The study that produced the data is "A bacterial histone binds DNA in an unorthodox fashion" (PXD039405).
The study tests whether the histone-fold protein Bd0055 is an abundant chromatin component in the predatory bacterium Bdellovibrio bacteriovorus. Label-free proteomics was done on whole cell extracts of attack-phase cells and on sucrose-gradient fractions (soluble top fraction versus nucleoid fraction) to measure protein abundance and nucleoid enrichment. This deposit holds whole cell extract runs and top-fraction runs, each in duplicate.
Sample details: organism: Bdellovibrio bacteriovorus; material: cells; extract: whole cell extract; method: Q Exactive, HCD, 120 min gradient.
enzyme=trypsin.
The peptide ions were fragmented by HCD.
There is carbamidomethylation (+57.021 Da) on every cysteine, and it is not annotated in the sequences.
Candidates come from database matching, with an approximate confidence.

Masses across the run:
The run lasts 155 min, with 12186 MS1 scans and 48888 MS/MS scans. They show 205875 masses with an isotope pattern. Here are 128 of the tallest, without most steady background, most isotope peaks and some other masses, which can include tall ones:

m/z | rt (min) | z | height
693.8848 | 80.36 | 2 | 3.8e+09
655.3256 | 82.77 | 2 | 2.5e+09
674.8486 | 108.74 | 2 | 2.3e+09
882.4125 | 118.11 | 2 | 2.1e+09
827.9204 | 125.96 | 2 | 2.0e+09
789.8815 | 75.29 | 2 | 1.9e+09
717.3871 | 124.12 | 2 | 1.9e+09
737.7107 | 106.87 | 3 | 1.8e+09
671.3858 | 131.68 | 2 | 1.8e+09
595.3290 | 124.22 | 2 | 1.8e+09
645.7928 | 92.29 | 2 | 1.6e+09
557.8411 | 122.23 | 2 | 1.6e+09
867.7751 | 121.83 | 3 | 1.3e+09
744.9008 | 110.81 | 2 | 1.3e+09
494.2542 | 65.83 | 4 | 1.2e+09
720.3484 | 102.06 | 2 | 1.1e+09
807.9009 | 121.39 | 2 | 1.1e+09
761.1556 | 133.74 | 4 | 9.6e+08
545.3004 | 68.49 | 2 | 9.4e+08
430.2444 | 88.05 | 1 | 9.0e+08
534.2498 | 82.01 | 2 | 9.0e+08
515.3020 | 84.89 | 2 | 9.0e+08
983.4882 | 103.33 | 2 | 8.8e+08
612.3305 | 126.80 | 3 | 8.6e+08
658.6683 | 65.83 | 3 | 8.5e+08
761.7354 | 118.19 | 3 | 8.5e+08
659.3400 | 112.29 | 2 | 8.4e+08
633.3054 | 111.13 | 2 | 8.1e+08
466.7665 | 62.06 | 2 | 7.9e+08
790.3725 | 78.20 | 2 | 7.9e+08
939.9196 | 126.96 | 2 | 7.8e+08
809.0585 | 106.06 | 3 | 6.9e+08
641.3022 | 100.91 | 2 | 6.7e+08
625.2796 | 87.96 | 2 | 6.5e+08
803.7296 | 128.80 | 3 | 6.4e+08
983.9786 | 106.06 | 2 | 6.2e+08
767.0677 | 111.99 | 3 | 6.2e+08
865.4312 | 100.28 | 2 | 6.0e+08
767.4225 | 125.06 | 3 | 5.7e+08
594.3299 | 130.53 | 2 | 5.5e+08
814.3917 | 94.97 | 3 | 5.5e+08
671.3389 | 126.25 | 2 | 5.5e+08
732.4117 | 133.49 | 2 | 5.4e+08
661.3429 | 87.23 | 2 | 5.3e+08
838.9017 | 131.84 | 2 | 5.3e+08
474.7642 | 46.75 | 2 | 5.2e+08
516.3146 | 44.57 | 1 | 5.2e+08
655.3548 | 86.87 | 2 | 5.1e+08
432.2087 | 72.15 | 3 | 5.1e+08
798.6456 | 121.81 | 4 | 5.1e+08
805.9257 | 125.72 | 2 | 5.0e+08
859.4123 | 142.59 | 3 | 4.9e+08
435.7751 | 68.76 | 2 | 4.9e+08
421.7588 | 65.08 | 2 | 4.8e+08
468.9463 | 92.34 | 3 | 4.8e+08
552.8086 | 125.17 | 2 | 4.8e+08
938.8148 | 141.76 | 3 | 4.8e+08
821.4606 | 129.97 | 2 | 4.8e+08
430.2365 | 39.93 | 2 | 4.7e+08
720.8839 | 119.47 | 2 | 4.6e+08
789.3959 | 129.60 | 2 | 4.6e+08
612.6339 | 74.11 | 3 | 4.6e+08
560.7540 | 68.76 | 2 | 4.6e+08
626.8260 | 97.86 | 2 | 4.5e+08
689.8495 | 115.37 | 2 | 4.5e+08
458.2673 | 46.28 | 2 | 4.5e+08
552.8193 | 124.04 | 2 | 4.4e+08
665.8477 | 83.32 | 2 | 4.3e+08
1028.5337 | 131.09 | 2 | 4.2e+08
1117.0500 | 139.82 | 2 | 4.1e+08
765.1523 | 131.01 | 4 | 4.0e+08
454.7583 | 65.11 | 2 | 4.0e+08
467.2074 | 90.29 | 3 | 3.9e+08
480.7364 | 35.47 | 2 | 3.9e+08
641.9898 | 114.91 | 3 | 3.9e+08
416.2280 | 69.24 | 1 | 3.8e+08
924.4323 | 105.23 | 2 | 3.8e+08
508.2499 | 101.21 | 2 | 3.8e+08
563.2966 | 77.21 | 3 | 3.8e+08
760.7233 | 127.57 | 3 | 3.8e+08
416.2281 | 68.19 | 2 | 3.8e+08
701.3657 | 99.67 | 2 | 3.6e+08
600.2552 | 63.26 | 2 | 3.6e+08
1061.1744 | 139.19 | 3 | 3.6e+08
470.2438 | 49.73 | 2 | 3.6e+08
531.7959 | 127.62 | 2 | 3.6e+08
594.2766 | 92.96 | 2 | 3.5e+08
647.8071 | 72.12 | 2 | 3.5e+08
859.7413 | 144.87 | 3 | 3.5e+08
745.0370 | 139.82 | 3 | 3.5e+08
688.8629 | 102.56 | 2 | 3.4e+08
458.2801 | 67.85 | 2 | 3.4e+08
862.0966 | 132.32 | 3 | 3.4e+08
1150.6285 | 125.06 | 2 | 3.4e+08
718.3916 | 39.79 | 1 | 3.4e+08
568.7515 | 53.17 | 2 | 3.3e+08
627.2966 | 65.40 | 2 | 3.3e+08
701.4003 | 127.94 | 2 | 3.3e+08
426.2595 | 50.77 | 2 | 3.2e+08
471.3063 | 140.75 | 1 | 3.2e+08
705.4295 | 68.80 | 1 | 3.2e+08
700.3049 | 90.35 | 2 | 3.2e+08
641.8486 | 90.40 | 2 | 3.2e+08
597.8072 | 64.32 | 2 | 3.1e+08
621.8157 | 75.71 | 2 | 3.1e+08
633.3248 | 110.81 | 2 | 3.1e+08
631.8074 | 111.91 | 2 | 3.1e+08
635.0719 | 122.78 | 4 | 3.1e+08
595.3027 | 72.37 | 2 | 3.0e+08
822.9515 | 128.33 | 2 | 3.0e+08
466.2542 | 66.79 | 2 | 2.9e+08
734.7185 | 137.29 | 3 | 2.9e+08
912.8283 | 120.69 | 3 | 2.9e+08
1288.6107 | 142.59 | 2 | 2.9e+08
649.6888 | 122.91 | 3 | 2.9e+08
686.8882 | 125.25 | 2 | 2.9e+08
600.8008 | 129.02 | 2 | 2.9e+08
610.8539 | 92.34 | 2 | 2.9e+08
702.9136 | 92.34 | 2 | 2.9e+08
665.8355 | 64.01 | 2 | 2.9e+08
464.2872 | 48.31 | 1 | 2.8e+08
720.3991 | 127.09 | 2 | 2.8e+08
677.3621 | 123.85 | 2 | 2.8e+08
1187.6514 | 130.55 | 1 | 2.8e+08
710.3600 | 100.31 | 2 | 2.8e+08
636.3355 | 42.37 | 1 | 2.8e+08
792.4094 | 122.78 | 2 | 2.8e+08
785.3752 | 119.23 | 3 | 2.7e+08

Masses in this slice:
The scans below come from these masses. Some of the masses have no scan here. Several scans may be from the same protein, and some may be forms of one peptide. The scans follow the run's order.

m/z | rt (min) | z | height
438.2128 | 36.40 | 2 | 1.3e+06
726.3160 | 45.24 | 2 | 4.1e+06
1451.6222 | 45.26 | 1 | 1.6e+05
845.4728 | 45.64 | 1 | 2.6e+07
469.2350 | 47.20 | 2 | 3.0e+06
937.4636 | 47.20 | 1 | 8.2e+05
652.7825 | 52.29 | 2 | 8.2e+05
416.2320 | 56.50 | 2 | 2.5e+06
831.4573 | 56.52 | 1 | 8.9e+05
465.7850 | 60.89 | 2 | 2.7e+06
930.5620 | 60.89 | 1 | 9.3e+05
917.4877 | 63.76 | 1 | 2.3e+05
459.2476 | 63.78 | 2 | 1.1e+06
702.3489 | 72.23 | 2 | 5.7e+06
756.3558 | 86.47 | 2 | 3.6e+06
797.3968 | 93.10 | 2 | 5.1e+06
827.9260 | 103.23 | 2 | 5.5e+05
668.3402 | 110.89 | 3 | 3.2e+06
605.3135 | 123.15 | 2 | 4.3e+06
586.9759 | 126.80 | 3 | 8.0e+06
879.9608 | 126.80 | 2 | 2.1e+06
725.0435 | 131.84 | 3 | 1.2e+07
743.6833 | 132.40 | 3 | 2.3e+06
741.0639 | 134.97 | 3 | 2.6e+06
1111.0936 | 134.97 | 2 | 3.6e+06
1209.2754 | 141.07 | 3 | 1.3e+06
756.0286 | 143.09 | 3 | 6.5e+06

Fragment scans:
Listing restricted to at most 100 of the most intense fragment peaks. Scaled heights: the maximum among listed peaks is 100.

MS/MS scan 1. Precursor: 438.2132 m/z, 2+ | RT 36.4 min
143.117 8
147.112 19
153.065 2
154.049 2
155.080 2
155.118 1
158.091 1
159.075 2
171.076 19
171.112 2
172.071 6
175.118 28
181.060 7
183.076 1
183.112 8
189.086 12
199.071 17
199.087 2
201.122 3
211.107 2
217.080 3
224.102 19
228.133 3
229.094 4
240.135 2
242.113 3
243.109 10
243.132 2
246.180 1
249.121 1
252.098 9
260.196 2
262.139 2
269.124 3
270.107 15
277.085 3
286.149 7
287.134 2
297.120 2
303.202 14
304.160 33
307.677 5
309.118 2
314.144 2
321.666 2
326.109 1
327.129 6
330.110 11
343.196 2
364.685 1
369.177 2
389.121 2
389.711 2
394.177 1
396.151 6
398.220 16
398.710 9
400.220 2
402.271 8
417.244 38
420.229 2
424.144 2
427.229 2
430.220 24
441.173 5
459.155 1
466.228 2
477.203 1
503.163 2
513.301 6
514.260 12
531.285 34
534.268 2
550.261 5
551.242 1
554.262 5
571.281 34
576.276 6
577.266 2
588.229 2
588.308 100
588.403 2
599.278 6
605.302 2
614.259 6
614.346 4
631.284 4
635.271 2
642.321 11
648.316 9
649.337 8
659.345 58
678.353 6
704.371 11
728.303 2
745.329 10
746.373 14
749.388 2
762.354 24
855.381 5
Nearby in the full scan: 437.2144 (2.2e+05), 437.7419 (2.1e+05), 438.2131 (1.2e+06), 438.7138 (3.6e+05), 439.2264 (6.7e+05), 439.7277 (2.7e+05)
Best match: ESAGNLER (confidence 0.99)
Peak assignments:
158.091	y1-17
159.075	internal SA
172.071	internal GN
175.118	y1
189.086	a2
199.071	b2-18
217.080	b2
228.133	internal NL
243.109	internal AGN
243.132	internal LE
270.107	b3-18
286.149	y2-18
287.134	y2-17
304.160	y2
321.666	y6-17^2+
327.129	b4-18
364.685	y7-18^2+
400.220	y3-17
417.244	y3
441.173	b5-18
514.260	y4-17
531.285	y4
571.281	y5-17
588.308	y5
642.321	y6-17
659.345	y6
746.373	y7

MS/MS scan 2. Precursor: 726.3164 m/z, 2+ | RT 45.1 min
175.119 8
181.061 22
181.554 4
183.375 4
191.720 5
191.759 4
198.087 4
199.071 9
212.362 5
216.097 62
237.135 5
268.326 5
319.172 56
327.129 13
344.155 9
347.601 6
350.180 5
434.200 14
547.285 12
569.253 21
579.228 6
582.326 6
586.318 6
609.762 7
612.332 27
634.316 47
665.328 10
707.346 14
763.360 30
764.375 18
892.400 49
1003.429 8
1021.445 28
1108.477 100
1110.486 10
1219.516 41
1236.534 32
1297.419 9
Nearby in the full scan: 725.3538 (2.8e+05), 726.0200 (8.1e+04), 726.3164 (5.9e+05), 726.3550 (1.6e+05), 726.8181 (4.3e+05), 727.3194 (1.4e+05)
Best match: SQQSEEESLDGSR (confidence 0.99)
Peak assignments:
175.119	y1
198.087	b2-18
199.071	b2-17
216.097	b2
319.172	y3
327.129	b3-17
344.155	b3
434.200	y4
547.285	y5
609.762	y11-18^2+
634.316	y6
763.360	y7
892.400	y8
1003.429	y9-18
1021.445	y9
1108.477	y10
1219.516	y11-17
1236.534	y11

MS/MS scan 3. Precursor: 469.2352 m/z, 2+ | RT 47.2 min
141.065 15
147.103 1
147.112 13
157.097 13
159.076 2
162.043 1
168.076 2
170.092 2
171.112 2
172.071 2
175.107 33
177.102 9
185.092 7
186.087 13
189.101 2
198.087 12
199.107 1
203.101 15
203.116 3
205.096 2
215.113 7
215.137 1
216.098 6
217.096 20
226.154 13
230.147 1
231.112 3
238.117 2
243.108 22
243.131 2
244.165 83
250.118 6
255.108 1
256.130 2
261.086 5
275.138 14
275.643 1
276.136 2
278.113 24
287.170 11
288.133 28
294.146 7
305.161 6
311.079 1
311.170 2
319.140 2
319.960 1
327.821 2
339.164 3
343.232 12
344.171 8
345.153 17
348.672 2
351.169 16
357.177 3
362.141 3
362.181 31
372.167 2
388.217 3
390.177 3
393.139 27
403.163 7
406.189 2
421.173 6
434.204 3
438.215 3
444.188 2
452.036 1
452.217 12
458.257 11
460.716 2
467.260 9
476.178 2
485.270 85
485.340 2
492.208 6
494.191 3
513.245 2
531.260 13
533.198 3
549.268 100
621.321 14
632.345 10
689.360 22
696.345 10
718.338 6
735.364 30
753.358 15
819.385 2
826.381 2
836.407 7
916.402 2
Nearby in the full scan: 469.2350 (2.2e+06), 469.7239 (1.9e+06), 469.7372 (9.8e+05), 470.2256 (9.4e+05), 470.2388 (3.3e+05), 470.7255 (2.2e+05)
Best match: TTNYDVPK (confidence 0.99)
Peak assignments:
147.112	y1
175.107	a2
185.092	b2-18
203.101	b2
226.154	y2-18
244.165	y2
343.232	y3
393.139	internal NYD
458.257	y4
460.716	parent-17^2+
492.208	internal NYDV
621.321	y5
718.338	y6-17
735.364	y6
819.385	y7-17
836.407	y7

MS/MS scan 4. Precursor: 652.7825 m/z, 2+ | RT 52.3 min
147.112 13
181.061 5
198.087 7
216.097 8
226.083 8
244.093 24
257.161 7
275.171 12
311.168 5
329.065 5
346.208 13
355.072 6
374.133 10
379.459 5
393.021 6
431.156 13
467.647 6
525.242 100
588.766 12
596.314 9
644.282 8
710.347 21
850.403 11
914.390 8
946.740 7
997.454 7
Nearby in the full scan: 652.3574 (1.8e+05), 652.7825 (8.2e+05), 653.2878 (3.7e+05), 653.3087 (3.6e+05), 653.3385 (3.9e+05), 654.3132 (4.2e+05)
Best match: QDFGM[+15.9949]NSYAQK (confidence 0.99)
Peak assignments:
147.112	y1
216.097	a2
226.083	b2-18
244.093	b2
257.161	y2-18
275.171	y2
346.208	y3
374.133	b3-17
431.156	b4-17
710.347	y6
850.403	y8-64

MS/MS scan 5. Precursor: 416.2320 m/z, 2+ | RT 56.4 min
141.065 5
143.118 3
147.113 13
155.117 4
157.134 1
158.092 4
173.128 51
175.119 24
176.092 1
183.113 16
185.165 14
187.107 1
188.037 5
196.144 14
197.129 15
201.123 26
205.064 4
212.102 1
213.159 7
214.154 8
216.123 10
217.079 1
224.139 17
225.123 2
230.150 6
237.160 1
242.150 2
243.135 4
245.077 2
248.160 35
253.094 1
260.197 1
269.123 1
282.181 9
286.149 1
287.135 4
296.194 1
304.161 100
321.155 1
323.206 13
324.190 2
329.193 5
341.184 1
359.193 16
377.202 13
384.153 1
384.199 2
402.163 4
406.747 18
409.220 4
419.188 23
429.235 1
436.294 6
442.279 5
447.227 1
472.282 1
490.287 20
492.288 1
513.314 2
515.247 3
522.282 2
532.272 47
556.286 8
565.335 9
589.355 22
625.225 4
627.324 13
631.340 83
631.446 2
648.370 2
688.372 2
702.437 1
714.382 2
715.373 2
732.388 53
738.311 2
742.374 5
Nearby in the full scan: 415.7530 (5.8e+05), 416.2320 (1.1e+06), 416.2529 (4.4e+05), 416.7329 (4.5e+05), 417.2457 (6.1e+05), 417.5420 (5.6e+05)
Best match: VTVLDER (confidence 0.99)
Peak assignments:
158.092	y1-17
173.128	a2
175.119	y1
183.113	b2-18
185.165	internal VL-28
201.123	b2
213.159	internal VL
217.079	internal DE-28
245.077	internal DE
282.181	b3-18
286.149	y2-18
287.135	y2-17
304.161	y2
402.163	y3-17
419.188	y3
429.235	internal TVLD
515.247	y4-17
532.272	y4
631.340	y5
714.382	y6-18
732.388	y6

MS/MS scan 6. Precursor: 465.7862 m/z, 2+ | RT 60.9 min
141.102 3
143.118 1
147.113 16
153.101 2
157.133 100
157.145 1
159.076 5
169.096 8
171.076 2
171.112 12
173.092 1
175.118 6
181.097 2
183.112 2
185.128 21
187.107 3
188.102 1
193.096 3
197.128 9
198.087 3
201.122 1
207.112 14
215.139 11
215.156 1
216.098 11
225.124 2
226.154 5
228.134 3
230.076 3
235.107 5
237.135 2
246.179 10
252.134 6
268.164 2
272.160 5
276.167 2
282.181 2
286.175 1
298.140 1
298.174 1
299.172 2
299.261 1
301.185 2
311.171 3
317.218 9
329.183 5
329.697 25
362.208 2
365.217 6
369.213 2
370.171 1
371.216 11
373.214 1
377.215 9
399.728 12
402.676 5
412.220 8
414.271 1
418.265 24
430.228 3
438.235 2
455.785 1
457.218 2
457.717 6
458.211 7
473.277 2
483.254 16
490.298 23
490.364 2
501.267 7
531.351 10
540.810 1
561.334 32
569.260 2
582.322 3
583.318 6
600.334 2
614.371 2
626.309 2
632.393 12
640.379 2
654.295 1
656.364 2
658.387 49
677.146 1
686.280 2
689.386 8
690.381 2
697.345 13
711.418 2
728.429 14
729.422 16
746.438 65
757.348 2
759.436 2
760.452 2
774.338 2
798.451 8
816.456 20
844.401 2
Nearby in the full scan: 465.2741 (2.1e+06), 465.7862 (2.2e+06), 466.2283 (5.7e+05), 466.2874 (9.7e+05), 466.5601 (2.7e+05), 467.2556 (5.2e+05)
Best match: AINTLTAVK (confidence 0.99)
Peak assignments:
147.113	y1
157.133	a2
185.128	b2
201.122	y4-17^2+
246.179	y2
268.164	internal LTA-18
286.175	internal LTA
299.172	b3
311.171	internal INT-18
317.218	y3
329.183	internal INT
418.265	y4
430.228	internal NTLT
531.351	y5
632.393	y6
728.429	y7-18
746.438	y7
Probable second peptide in the scan: LGTPALTTR, charge 2, m/z 465.27; its peaks: b2 171.112, y1 175.118, b3 272.160, y2 276.167, b4 369.213, y3 377.215, y4 490.298, y5 561.334, y6 658.387, y7 759.436, y8 816.456

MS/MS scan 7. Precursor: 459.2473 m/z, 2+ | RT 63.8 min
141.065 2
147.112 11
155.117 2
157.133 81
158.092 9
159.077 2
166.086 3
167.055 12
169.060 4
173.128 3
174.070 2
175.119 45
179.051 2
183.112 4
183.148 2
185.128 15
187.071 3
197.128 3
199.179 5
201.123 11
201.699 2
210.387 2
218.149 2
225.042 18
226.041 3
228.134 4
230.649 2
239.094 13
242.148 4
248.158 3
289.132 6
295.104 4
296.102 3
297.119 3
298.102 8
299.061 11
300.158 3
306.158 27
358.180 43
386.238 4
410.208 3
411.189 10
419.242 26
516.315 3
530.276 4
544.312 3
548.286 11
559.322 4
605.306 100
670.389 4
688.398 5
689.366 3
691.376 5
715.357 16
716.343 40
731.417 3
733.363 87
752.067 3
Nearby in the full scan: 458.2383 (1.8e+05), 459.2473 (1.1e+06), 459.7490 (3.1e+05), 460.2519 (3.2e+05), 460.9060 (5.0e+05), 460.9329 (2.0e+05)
Best match: ALQGELMR (confidence 0.99)
Peak assignments:
157.133	a2
158.092	y1-17
159.077	internal GE-28
169.060	internal GE-18
175.119	y1
185.128	b2
187.071	internal GE
242.148	internal LQ
289.132	y2-17
306.158	y2
358.180	y6-18^2+
419.242	y3
530.276	y4-18
548.286	y4
605.306	y5
715.357	y6-18
716.343	y6-17
733.363	y6

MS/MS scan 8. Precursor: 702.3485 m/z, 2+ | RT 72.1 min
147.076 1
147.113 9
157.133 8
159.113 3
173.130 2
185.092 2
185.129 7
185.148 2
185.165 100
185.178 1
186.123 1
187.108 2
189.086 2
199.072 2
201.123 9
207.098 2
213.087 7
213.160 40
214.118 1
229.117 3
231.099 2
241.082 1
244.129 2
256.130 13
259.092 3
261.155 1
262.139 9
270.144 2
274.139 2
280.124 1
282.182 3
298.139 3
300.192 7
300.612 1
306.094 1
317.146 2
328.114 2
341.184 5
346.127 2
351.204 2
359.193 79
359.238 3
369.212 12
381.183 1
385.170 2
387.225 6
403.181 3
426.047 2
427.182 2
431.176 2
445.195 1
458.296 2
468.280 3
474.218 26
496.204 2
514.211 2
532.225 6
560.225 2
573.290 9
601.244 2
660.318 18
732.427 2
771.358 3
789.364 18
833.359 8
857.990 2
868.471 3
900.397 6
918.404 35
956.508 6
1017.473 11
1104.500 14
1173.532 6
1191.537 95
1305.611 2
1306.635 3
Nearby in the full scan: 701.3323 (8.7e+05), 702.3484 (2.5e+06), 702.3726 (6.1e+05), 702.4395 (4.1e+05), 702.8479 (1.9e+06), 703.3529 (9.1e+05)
Best match: VISSVEESVDPDK (confidence 0.99)
Peak assignments:
147.113	y1
159.113	internal SV-28
173.130	internal IS-28
185.092	internal DP-28
185.165	a2
187.108	internal SV
201.123	internal IS
213.087	internal DP
213.160	b2
229.117	internal VE
231.099	internal EE-28
241.082	internal EE-18
244.129	y2-18
256.130	internal SSV-18
259.092	internal EE
262.139	y2
274.139	internal SSV
282.182	b3-18
300.192	b3
328.114	internal DPD
341.184	y3-18
346.127	internal EES
359.193	y3
369.212	b4-18
387.225	b4
403.181	internal SSVE
427.182	internal VDPD
431.176	internal ESVD
445.195	internal SVEE
468.280	b5-18
474.218	y4
573.290	y5
660.318	y6
771.358	y7-18
789.364	y7
900.397	y8-18
918.404	y8
1017.473	y9
1104.500	y10
1173.532	y11-18
1191.537	y11

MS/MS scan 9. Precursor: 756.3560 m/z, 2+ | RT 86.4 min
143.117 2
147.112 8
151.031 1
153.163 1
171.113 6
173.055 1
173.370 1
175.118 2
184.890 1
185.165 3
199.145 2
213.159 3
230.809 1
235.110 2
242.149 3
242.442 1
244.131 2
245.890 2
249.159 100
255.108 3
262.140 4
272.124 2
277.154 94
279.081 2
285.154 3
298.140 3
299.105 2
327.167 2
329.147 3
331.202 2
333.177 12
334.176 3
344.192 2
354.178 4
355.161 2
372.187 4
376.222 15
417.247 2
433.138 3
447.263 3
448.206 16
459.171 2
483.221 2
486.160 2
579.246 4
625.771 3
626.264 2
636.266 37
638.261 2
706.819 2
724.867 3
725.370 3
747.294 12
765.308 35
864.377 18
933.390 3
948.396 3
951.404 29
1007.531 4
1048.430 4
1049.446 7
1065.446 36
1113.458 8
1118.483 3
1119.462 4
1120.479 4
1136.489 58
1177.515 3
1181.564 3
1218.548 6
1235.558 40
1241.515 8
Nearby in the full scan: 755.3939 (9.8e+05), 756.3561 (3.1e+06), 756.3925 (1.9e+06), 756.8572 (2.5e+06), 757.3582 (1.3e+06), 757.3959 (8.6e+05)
Best match: YLVANSVEGMDADK (confidence 0.99)
Peak assignments:
143.117	internal VA-28
147.112	y1
171.113	internal VA
185.165	internal LV-28
213.159	internal LV
244.131	y2-18
249.159	a2
262.140	y2
277.154	b2
285.154	internal VAN
333.177	y3
372.187	internal VANS
376.222	b3
433.138	internal EGMD
447.263	b4
448.206	y4
579.246	y5
636.266	y6
747.294	y7-18
765.308	y7
864.377	y8
933.390	y9-18
951.404	y9
1048.430	y10-17
1065.446	y10
1118.483	y11-18
1119.462	y11-17
1136.489	y11
1235.558	y12
Probable second peptide in the scan: DGVGATMDSM[+15.9949]DLER, charge 2, m/z 756.82; its peaks: b2 173.055, y1 175.118, b3 272.124, b4 329.147, y3 417.247, y9 1113.458, y11 1241.515

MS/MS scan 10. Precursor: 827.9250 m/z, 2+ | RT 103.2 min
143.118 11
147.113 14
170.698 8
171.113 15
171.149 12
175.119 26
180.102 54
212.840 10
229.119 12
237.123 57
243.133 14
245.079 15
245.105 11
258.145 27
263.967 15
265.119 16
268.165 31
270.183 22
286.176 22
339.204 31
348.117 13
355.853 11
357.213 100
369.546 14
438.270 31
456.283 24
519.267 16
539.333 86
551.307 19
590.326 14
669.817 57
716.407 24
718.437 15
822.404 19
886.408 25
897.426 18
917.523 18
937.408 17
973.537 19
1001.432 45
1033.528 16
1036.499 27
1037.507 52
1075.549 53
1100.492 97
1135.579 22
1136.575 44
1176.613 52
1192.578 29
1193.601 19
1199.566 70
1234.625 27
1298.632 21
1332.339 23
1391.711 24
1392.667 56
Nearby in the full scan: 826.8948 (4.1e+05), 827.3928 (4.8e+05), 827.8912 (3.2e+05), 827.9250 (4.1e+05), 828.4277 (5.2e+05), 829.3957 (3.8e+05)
Best match: VSVAVVVDGMM[+15.9949]TTTTK (confidence 0.50); VSVAVVVDGM[+15.9949]MTTTTK (confidence 0.45)
Peak assignments for the leading candidate:
147.113	y1
258.145	internal SVA
268.165	b3-18
270.183	internal VAV
286.176	b3
339.204	b4-18
357.213	b4
438.270	b5-18
456.283	b5
551.307	y5
822.404	y8-64
886.408	y8
1001.432	y9
1036.499	y10-64
1100.492	y10
1199.566	y11
1298.632	y12

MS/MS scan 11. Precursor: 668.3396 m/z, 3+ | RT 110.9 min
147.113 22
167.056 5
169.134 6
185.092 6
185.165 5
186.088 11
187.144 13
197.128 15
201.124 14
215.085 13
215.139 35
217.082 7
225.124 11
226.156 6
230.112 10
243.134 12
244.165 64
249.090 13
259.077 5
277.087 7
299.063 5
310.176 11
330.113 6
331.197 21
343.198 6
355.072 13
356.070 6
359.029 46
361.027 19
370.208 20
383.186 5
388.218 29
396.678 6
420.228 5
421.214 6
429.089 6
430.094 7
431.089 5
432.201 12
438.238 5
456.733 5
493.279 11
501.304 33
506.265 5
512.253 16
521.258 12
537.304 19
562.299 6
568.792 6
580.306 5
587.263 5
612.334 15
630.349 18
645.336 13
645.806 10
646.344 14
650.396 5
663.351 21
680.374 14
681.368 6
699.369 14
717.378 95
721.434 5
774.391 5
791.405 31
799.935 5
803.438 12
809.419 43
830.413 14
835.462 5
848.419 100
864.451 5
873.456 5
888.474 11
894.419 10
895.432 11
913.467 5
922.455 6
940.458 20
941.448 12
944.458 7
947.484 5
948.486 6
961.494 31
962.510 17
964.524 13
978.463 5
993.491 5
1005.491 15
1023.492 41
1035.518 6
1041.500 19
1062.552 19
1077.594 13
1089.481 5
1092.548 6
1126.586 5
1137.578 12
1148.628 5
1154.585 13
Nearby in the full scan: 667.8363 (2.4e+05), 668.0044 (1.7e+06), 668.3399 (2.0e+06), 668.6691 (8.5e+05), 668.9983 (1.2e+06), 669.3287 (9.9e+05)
Best match: ELLHSTQMTLMSEIGSPK at M+1 (confidence 0.99)
Peak assignments:
147.113	y1
185.092	internal SP
215.139	a2
217.082	internal SE
225.124	b2-18
226.156	y2-18
230.112	internal TQ
243.134	b2
244.165	y2
331.197	y3
370.208	y4-18
388.218	y4
493.279	b4
501.304	y5
512.253	b9-18^2+
521.258	b9^2+
562.299	b5-18
568.792	b10-18^2+
580.306	b5
612.334	y6-18
630.349	y6
663.351	b6-18
681.368	b6
699.369	y7-18
717.378	y7
791.405	b7-18
809.419	b7
830.413	y8-18
848.419	y8
922.455	b8-18
940.458	b8
944.458	y9-17
961.494	y9
1023.492	b9-18
1041.500	b9
1062.552	y10
1126.586	a10
1137.578	b10-17
1154.585	b10

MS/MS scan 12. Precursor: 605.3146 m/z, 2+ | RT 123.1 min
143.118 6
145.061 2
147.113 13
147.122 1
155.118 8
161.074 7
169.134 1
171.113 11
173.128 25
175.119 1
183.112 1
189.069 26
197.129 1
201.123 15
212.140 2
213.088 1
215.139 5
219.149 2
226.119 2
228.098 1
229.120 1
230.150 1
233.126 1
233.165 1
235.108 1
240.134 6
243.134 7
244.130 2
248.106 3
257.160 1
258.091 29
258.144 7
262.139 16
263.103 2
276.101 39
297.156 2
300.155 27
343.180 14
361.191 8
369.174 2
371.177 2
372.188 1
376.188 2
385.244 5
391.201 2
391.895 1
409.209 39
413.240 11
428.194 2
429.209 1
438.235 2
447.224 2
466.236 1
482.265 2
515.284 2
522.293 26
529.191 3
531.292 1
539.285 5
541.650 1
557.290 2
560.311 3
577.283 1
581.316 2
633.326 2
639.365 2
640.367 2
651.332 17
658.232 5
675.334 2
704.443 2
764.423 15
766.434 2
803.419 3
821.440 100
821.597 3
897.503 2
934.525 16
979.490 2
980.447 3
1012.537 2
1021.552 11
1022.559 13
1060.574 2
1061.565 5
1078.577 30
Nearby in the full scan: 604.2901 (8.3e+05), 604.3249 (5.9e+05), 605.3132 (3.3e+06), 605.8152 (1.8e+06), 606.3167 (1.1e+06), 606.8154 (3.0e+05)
Best match: MGSIGLEIFDK (confidence 0.99)
Peak assignments:
143.118	internal IG-28
145.061	internal GS
147.113	y1
161.074	a2
171.113	internal IG
173.128	internal SI-28
183.112	internal SI-18
189.069	b2
201.123	internal SI
215.139	internal LE-28
235.108	internal FD-28
240.134	internal GSI-18
243.134	internal LE
244.130	y2-18
248.106	a3
258.091	b3-18
258.144	internal GSI
262.139	y2
263.103	internal FD
276.101	b3
300.155	internal GLE
371.177	b4-18
376.188	internal IFD
391.201	y3-18
409.209	y3
413.240	internal IGLE
428.194	b5-18
522.293	y4
633.326	y5-18
651.332	y5
764.423	y6
821.440	y7
934.525	y8
1021.552	y9
1022.559	y9 isotope
1060.574	y10-18
1078.577	y10

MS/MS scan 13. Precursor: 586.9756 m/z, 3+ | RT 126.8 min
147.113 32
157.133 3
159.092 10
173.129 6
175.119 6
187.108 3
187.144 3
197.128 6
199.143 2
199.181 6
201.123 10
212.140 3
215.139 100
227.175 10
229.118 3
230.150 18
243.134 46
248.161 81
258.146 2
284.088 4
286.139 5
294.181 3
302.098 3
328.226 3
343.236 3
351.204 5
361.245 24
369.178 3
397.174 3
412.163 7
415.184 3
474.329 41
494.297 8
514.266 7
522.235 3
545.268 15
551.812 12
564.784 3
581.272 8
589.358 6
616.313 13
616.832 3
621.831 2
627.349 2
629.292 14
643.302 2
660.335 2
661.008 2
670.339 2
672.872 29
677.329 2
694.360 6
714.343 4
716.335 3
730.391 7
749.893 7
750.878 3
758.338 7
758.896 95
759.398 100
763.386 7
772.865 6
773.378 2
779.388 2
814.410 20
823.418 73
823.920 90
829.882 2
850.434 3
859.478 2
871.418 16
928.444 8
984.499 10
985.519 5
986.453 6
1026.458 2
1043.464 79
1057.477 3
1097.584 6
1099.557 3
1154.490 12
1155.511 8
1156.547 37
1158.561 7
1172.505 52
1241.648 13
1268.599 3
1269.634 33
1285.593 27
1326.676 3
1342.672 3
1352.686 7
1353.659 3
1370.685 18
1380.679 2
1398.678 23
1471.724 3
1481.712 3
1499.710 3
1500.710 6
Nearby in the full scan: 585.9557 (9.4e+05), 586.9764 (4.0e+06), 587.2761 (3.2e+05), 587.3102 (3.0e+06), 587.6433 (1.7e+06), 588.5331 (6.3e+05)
Best match: IEGDLEDRIEDILTK (confidence 0.99)
Peak assignments:
147.113	y1
199.181	internal IL-28
201.123	internal DL-28
215.139	a2
227.175	internal IL
229.118	internal DL
230.150	y2-18
243.134	b2
248.161	y2
284.088	internal EGD-18
286.139	internal GDL
302.098	internal EGD
328.226	internal ILT
343.236	y3-18
361.245	y3
397.174	b4-18
415.184	b4
474.329	y4
494.297	y8^2+
514.266	internal LEDR
551.812	y9^2+
589.358	y5
643.302	b11^2+
672.872	y11^2+
730.391	y12^2+
749.893	y13-18^2+
758.896	y13^2+
759.398	y13^2+ isotope
814.410	y14-18^2+
823.418	y14^2+
823.920	y14^2+ isotope
928.444	b8
1285.593	b11
1370.685	a12
1380.679	b12-18
1398.678	b12

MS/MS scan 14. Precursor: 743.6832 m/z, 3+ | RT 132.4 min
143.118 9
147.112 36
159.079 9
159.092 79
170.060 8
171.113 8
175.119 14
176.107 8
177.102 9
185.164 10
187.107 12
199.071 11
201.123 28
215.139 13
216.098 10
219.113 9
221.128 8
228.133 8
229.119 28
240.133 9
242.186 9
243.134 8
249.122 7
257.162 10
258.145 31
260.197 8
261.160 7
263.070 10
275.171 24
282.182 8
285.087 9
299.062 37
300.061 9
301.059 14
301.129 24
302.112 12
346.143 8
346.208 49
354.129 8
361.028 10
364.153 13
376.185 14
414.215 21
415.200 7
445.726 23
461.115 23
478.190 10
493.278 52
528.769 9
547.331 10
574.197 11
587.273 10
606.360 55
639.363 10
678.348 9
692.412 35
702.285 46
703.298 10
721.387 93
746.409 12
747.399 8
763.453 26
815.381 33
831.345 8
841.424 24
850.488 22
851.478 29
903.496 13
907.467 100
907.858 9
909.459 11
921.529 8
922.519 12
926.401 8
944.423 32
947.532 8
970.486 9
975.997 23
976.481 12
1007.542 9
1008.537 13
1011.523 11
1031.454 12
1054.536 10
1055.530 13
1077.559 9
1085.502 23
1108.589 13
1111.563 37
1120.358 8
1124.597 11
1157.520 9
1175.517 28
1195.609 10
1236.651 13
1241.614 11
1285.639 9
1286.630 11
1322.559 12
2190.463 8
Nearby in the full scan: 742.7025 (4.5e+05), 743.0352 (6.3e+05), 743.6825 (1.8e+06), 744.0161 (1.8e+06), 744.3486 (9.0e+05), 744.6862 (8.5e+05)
Best match: LKDDDDLESSGFWDLFAQK (confidence 0.99)
Peak assignments:
147.112	y1
159.092	immonium W
201.123	internal DL-28
215.139	internal LE-28
219.113	internal FA
229.119	internal DL
242.186	b2
243.134	internal LE
257.162	y2-18
258.145	y2-17
261.160	internal LF
275.171	y2
302.112	internal WD
346.208	y3
376.185	internal DLF
415.200	internal WDL
445.726	y7-17^2+
461.115	internal DDDD
493.278	y4
587.273	b5
606.360	y5
702.285	b6
721.387	y6
815.381	b7
907.467	y7
926.401	b8-18
944.423	b8
1031.454	b9
1054.536	y8
1111.563	y9
1175.517	b11
1285.639	y11
1322.559	b12

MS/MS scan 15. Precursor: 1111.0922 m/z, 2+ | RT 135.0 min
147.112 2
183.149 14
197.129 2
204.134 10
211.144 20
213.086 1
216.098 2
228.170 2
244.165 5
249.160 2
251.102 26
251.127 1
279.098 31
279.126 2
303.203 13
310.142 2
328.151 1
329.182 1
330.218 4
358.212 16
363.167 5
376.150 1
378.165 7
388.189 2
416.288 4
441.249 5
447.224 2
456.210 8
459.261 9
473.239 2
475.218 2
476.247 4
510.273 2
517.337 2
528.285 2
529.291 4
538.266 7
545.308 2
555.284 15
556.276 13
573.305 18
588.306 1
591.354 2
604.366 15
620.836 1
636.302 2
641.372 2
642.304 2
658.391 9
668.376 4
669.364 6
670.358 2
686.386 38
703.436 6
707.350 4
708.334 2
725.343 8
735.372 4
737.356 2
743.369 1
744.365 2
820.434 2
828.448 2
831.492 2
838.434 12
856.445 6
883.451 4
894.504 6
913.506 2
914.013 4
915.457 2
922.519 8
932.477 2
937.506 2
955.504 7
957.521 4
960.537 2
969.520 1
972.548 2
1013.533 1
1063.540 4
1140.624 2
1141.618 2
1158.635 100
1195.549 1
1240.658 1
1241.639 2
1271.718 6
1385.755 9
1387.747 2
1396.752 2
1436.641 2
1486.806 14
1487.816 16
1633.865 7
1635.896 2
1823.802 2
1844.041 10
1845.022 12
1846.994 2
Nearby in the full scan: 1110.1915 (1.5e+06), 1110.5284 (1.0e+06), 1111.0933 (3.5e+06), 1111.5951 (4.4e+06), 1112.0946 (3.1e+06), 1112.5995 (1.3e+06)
Best match: DYVPLFTNIPTEQVSTIVGK (confidence 0.99)
Peak assignments:
147.112	y1
183.149	internal PL-28
197.129	internal VP
204.134	y2
211.144	internal PL
216.098	internal TN
251.102	a2
279.098	b2
303.203	y3
310.142	internal PTE-18
328.151	internal PTE
329.182	internal TNI
358.212	internal PLF
363.167	internal FTN
378.165	b3
416.288	y4
447.224	a4
456.210	internal PTEQ
459.261	internal PLFT
475.218	b4
476.247	internal LFTN
517.337	y5
573.305	internal PLFTN
588.306	b5
604.366	y6
686.386	internal PLFTNI
703.436	y7
735.372	b6
831.492	y8
913.506	y17-18^2+
922.519	y17^2+
960.537	y9
1063.540	b9
1140.624	y11-18
1141.618	y11-17
1158.635	y11
1271.718	y12
1385.755	y13
1486.806	y14
1487.816	y14 isotope
1633.865	y15
1844.041	y17

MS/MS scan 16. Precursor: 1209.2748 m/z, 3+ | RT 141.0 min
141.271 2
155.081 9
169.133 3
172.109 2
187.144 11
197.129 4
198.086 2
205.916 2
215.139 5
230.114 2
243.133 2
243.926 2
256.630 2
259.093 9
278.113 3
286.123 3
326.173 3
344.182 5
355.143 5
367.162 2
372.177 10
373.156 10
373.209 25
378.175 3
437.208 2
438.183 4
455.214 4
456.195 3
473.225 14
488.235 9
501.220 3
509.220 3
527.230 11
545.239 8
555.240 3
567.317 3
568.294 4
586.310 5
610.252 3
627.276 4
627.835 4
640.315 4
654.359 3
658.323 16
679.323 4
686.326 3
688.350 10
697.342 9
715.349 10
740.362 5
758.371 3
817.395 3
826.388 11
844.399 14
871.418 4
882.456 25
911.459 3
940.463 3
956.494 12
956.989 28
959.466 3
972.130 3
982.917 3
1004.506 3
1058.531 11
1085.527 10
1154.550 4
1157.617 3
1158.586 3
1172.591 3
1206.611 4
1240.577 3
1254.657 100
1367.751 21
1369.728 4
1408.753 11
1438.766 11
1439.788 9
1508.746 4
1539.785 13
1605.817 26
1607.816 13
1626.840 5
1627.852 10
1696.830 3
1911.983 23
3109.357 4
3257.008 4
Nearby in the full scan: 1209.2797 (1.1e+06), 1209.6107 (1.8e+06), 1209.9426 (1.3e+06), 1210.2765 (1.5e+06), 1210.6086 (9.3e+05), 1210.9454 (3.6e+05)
Best match: TIEELEELQSVDNTLPGMSTALPVLQESIDPEK (confidence 0.99)
Peak assignments:
155.081	internal PG
187.144	a2
197.129	b2-18
215.139	b2
243.133	internal IE
259.093	internal EE
286.123	internal PGM
326.173	b3-18
344.182	b3
372.177	internal IEE
373.156	internal PGMS
373.209	y3
455.214	b4-18
473.225	b4
488.235	y4
501.220	internal EELE
545.239	internal PGMSTA
567.317	internal PVLQE
568.294	b5-18
586.310	b5
627.835	y11^2+
688.350	y6
697.342	b6-18
715.349	b6
817.395	y7
826.388	b7-18
844.399	b7
956.494	y18^2+
1004.506	y19-17^2+
1058.531	y9
1085.527	b9
1154.550	b10-18
1157.617	y10
1172.591	b10
1254.657	y11
1367.751	y12
1438.766	y13
1626.840	y15
1627.852	y15 isotope
1696.830	b15-18
1911.983	y18

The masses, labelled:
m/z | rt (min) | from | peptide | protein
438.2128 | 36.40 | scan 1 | ESAGNLER | fliF
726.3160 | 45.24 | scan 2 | SQQSEEESLDGSR | fliF
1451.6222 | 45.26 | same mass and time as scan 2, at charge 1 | SQQSEEESLDGSR | fliF
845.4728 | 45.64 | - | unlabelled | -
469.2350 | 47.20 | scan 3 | TTNYDVPK | fliF
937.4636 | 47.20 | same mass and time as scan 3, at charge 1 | TTNYDVPK | fliF
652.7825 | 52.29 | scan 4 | QDFGM[+15.9949]NSYAQK | fliF
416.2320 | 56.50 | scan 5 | VTVLDER | fliF
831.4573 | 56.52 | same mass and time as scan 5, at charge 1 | VTVLDER | fliF
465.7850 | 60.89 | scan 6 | AINTLTAVK | fliF
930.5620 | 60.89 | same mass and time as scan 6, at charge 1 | AINTLTAVK | fliF
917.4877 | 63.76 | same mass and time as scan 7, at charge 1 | ALQGELMR | fliF
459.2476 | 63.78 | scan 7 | ALQGELMR | fliF
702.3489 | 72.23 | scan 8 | VISSVEESVDPDK | fliF
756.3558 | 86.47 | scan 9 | YLVANSVEGMDADK | fliF
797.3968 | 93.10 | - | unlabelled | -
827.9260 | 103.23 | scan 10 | VSVAVVVDGMM[+15.9949]TTTTK (site uncertain) | fliF
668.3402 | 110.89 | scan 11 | ELLHSTQMTLMSEIGSPK at M+1 | fliF
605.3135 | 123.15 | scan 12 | MGSIGLEIFDK | fliF
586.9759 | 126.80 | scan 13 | IEGDLEDRIEDILTK | fliF
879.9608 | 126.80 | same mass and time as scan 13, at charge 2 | IEGDLEDRIEDILTK | fliF
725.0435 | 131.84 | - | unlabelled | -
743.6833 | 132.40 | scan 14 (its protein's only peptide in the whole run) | LKDDDDLESSGFWDLFAQK | tRNA threonylcarbamoyladenosine biosynthesis protein TsaE (Q6MLS3) (rests on one peptide)
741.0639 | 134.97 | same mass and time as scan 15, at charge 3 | DYVPLFTNIPTEQVSTIVGK | fliF
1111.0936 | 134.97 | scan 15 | DYVPLFTNIPTEQVSTIVGK | fliF
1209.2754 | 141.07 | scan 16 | TIEELEELQSVDNTLPGMSTALPVLQESIDPEK | fliF
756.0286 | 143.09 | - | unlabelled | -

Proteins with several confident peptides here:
- Scans 1, 2, 3, 4, 5, 6, 7, 8, 9, 10, 11, 12, 13, 15 and 16: 15 peptides of Flagellar M-ring protein (fliF, Q6MHY0). These scans cover residues 49-68, 90-129, 135-151, 196-216, 241-255, 274-286, 291-303, 337-344, 351-374 and 483-515 of its 549 residues.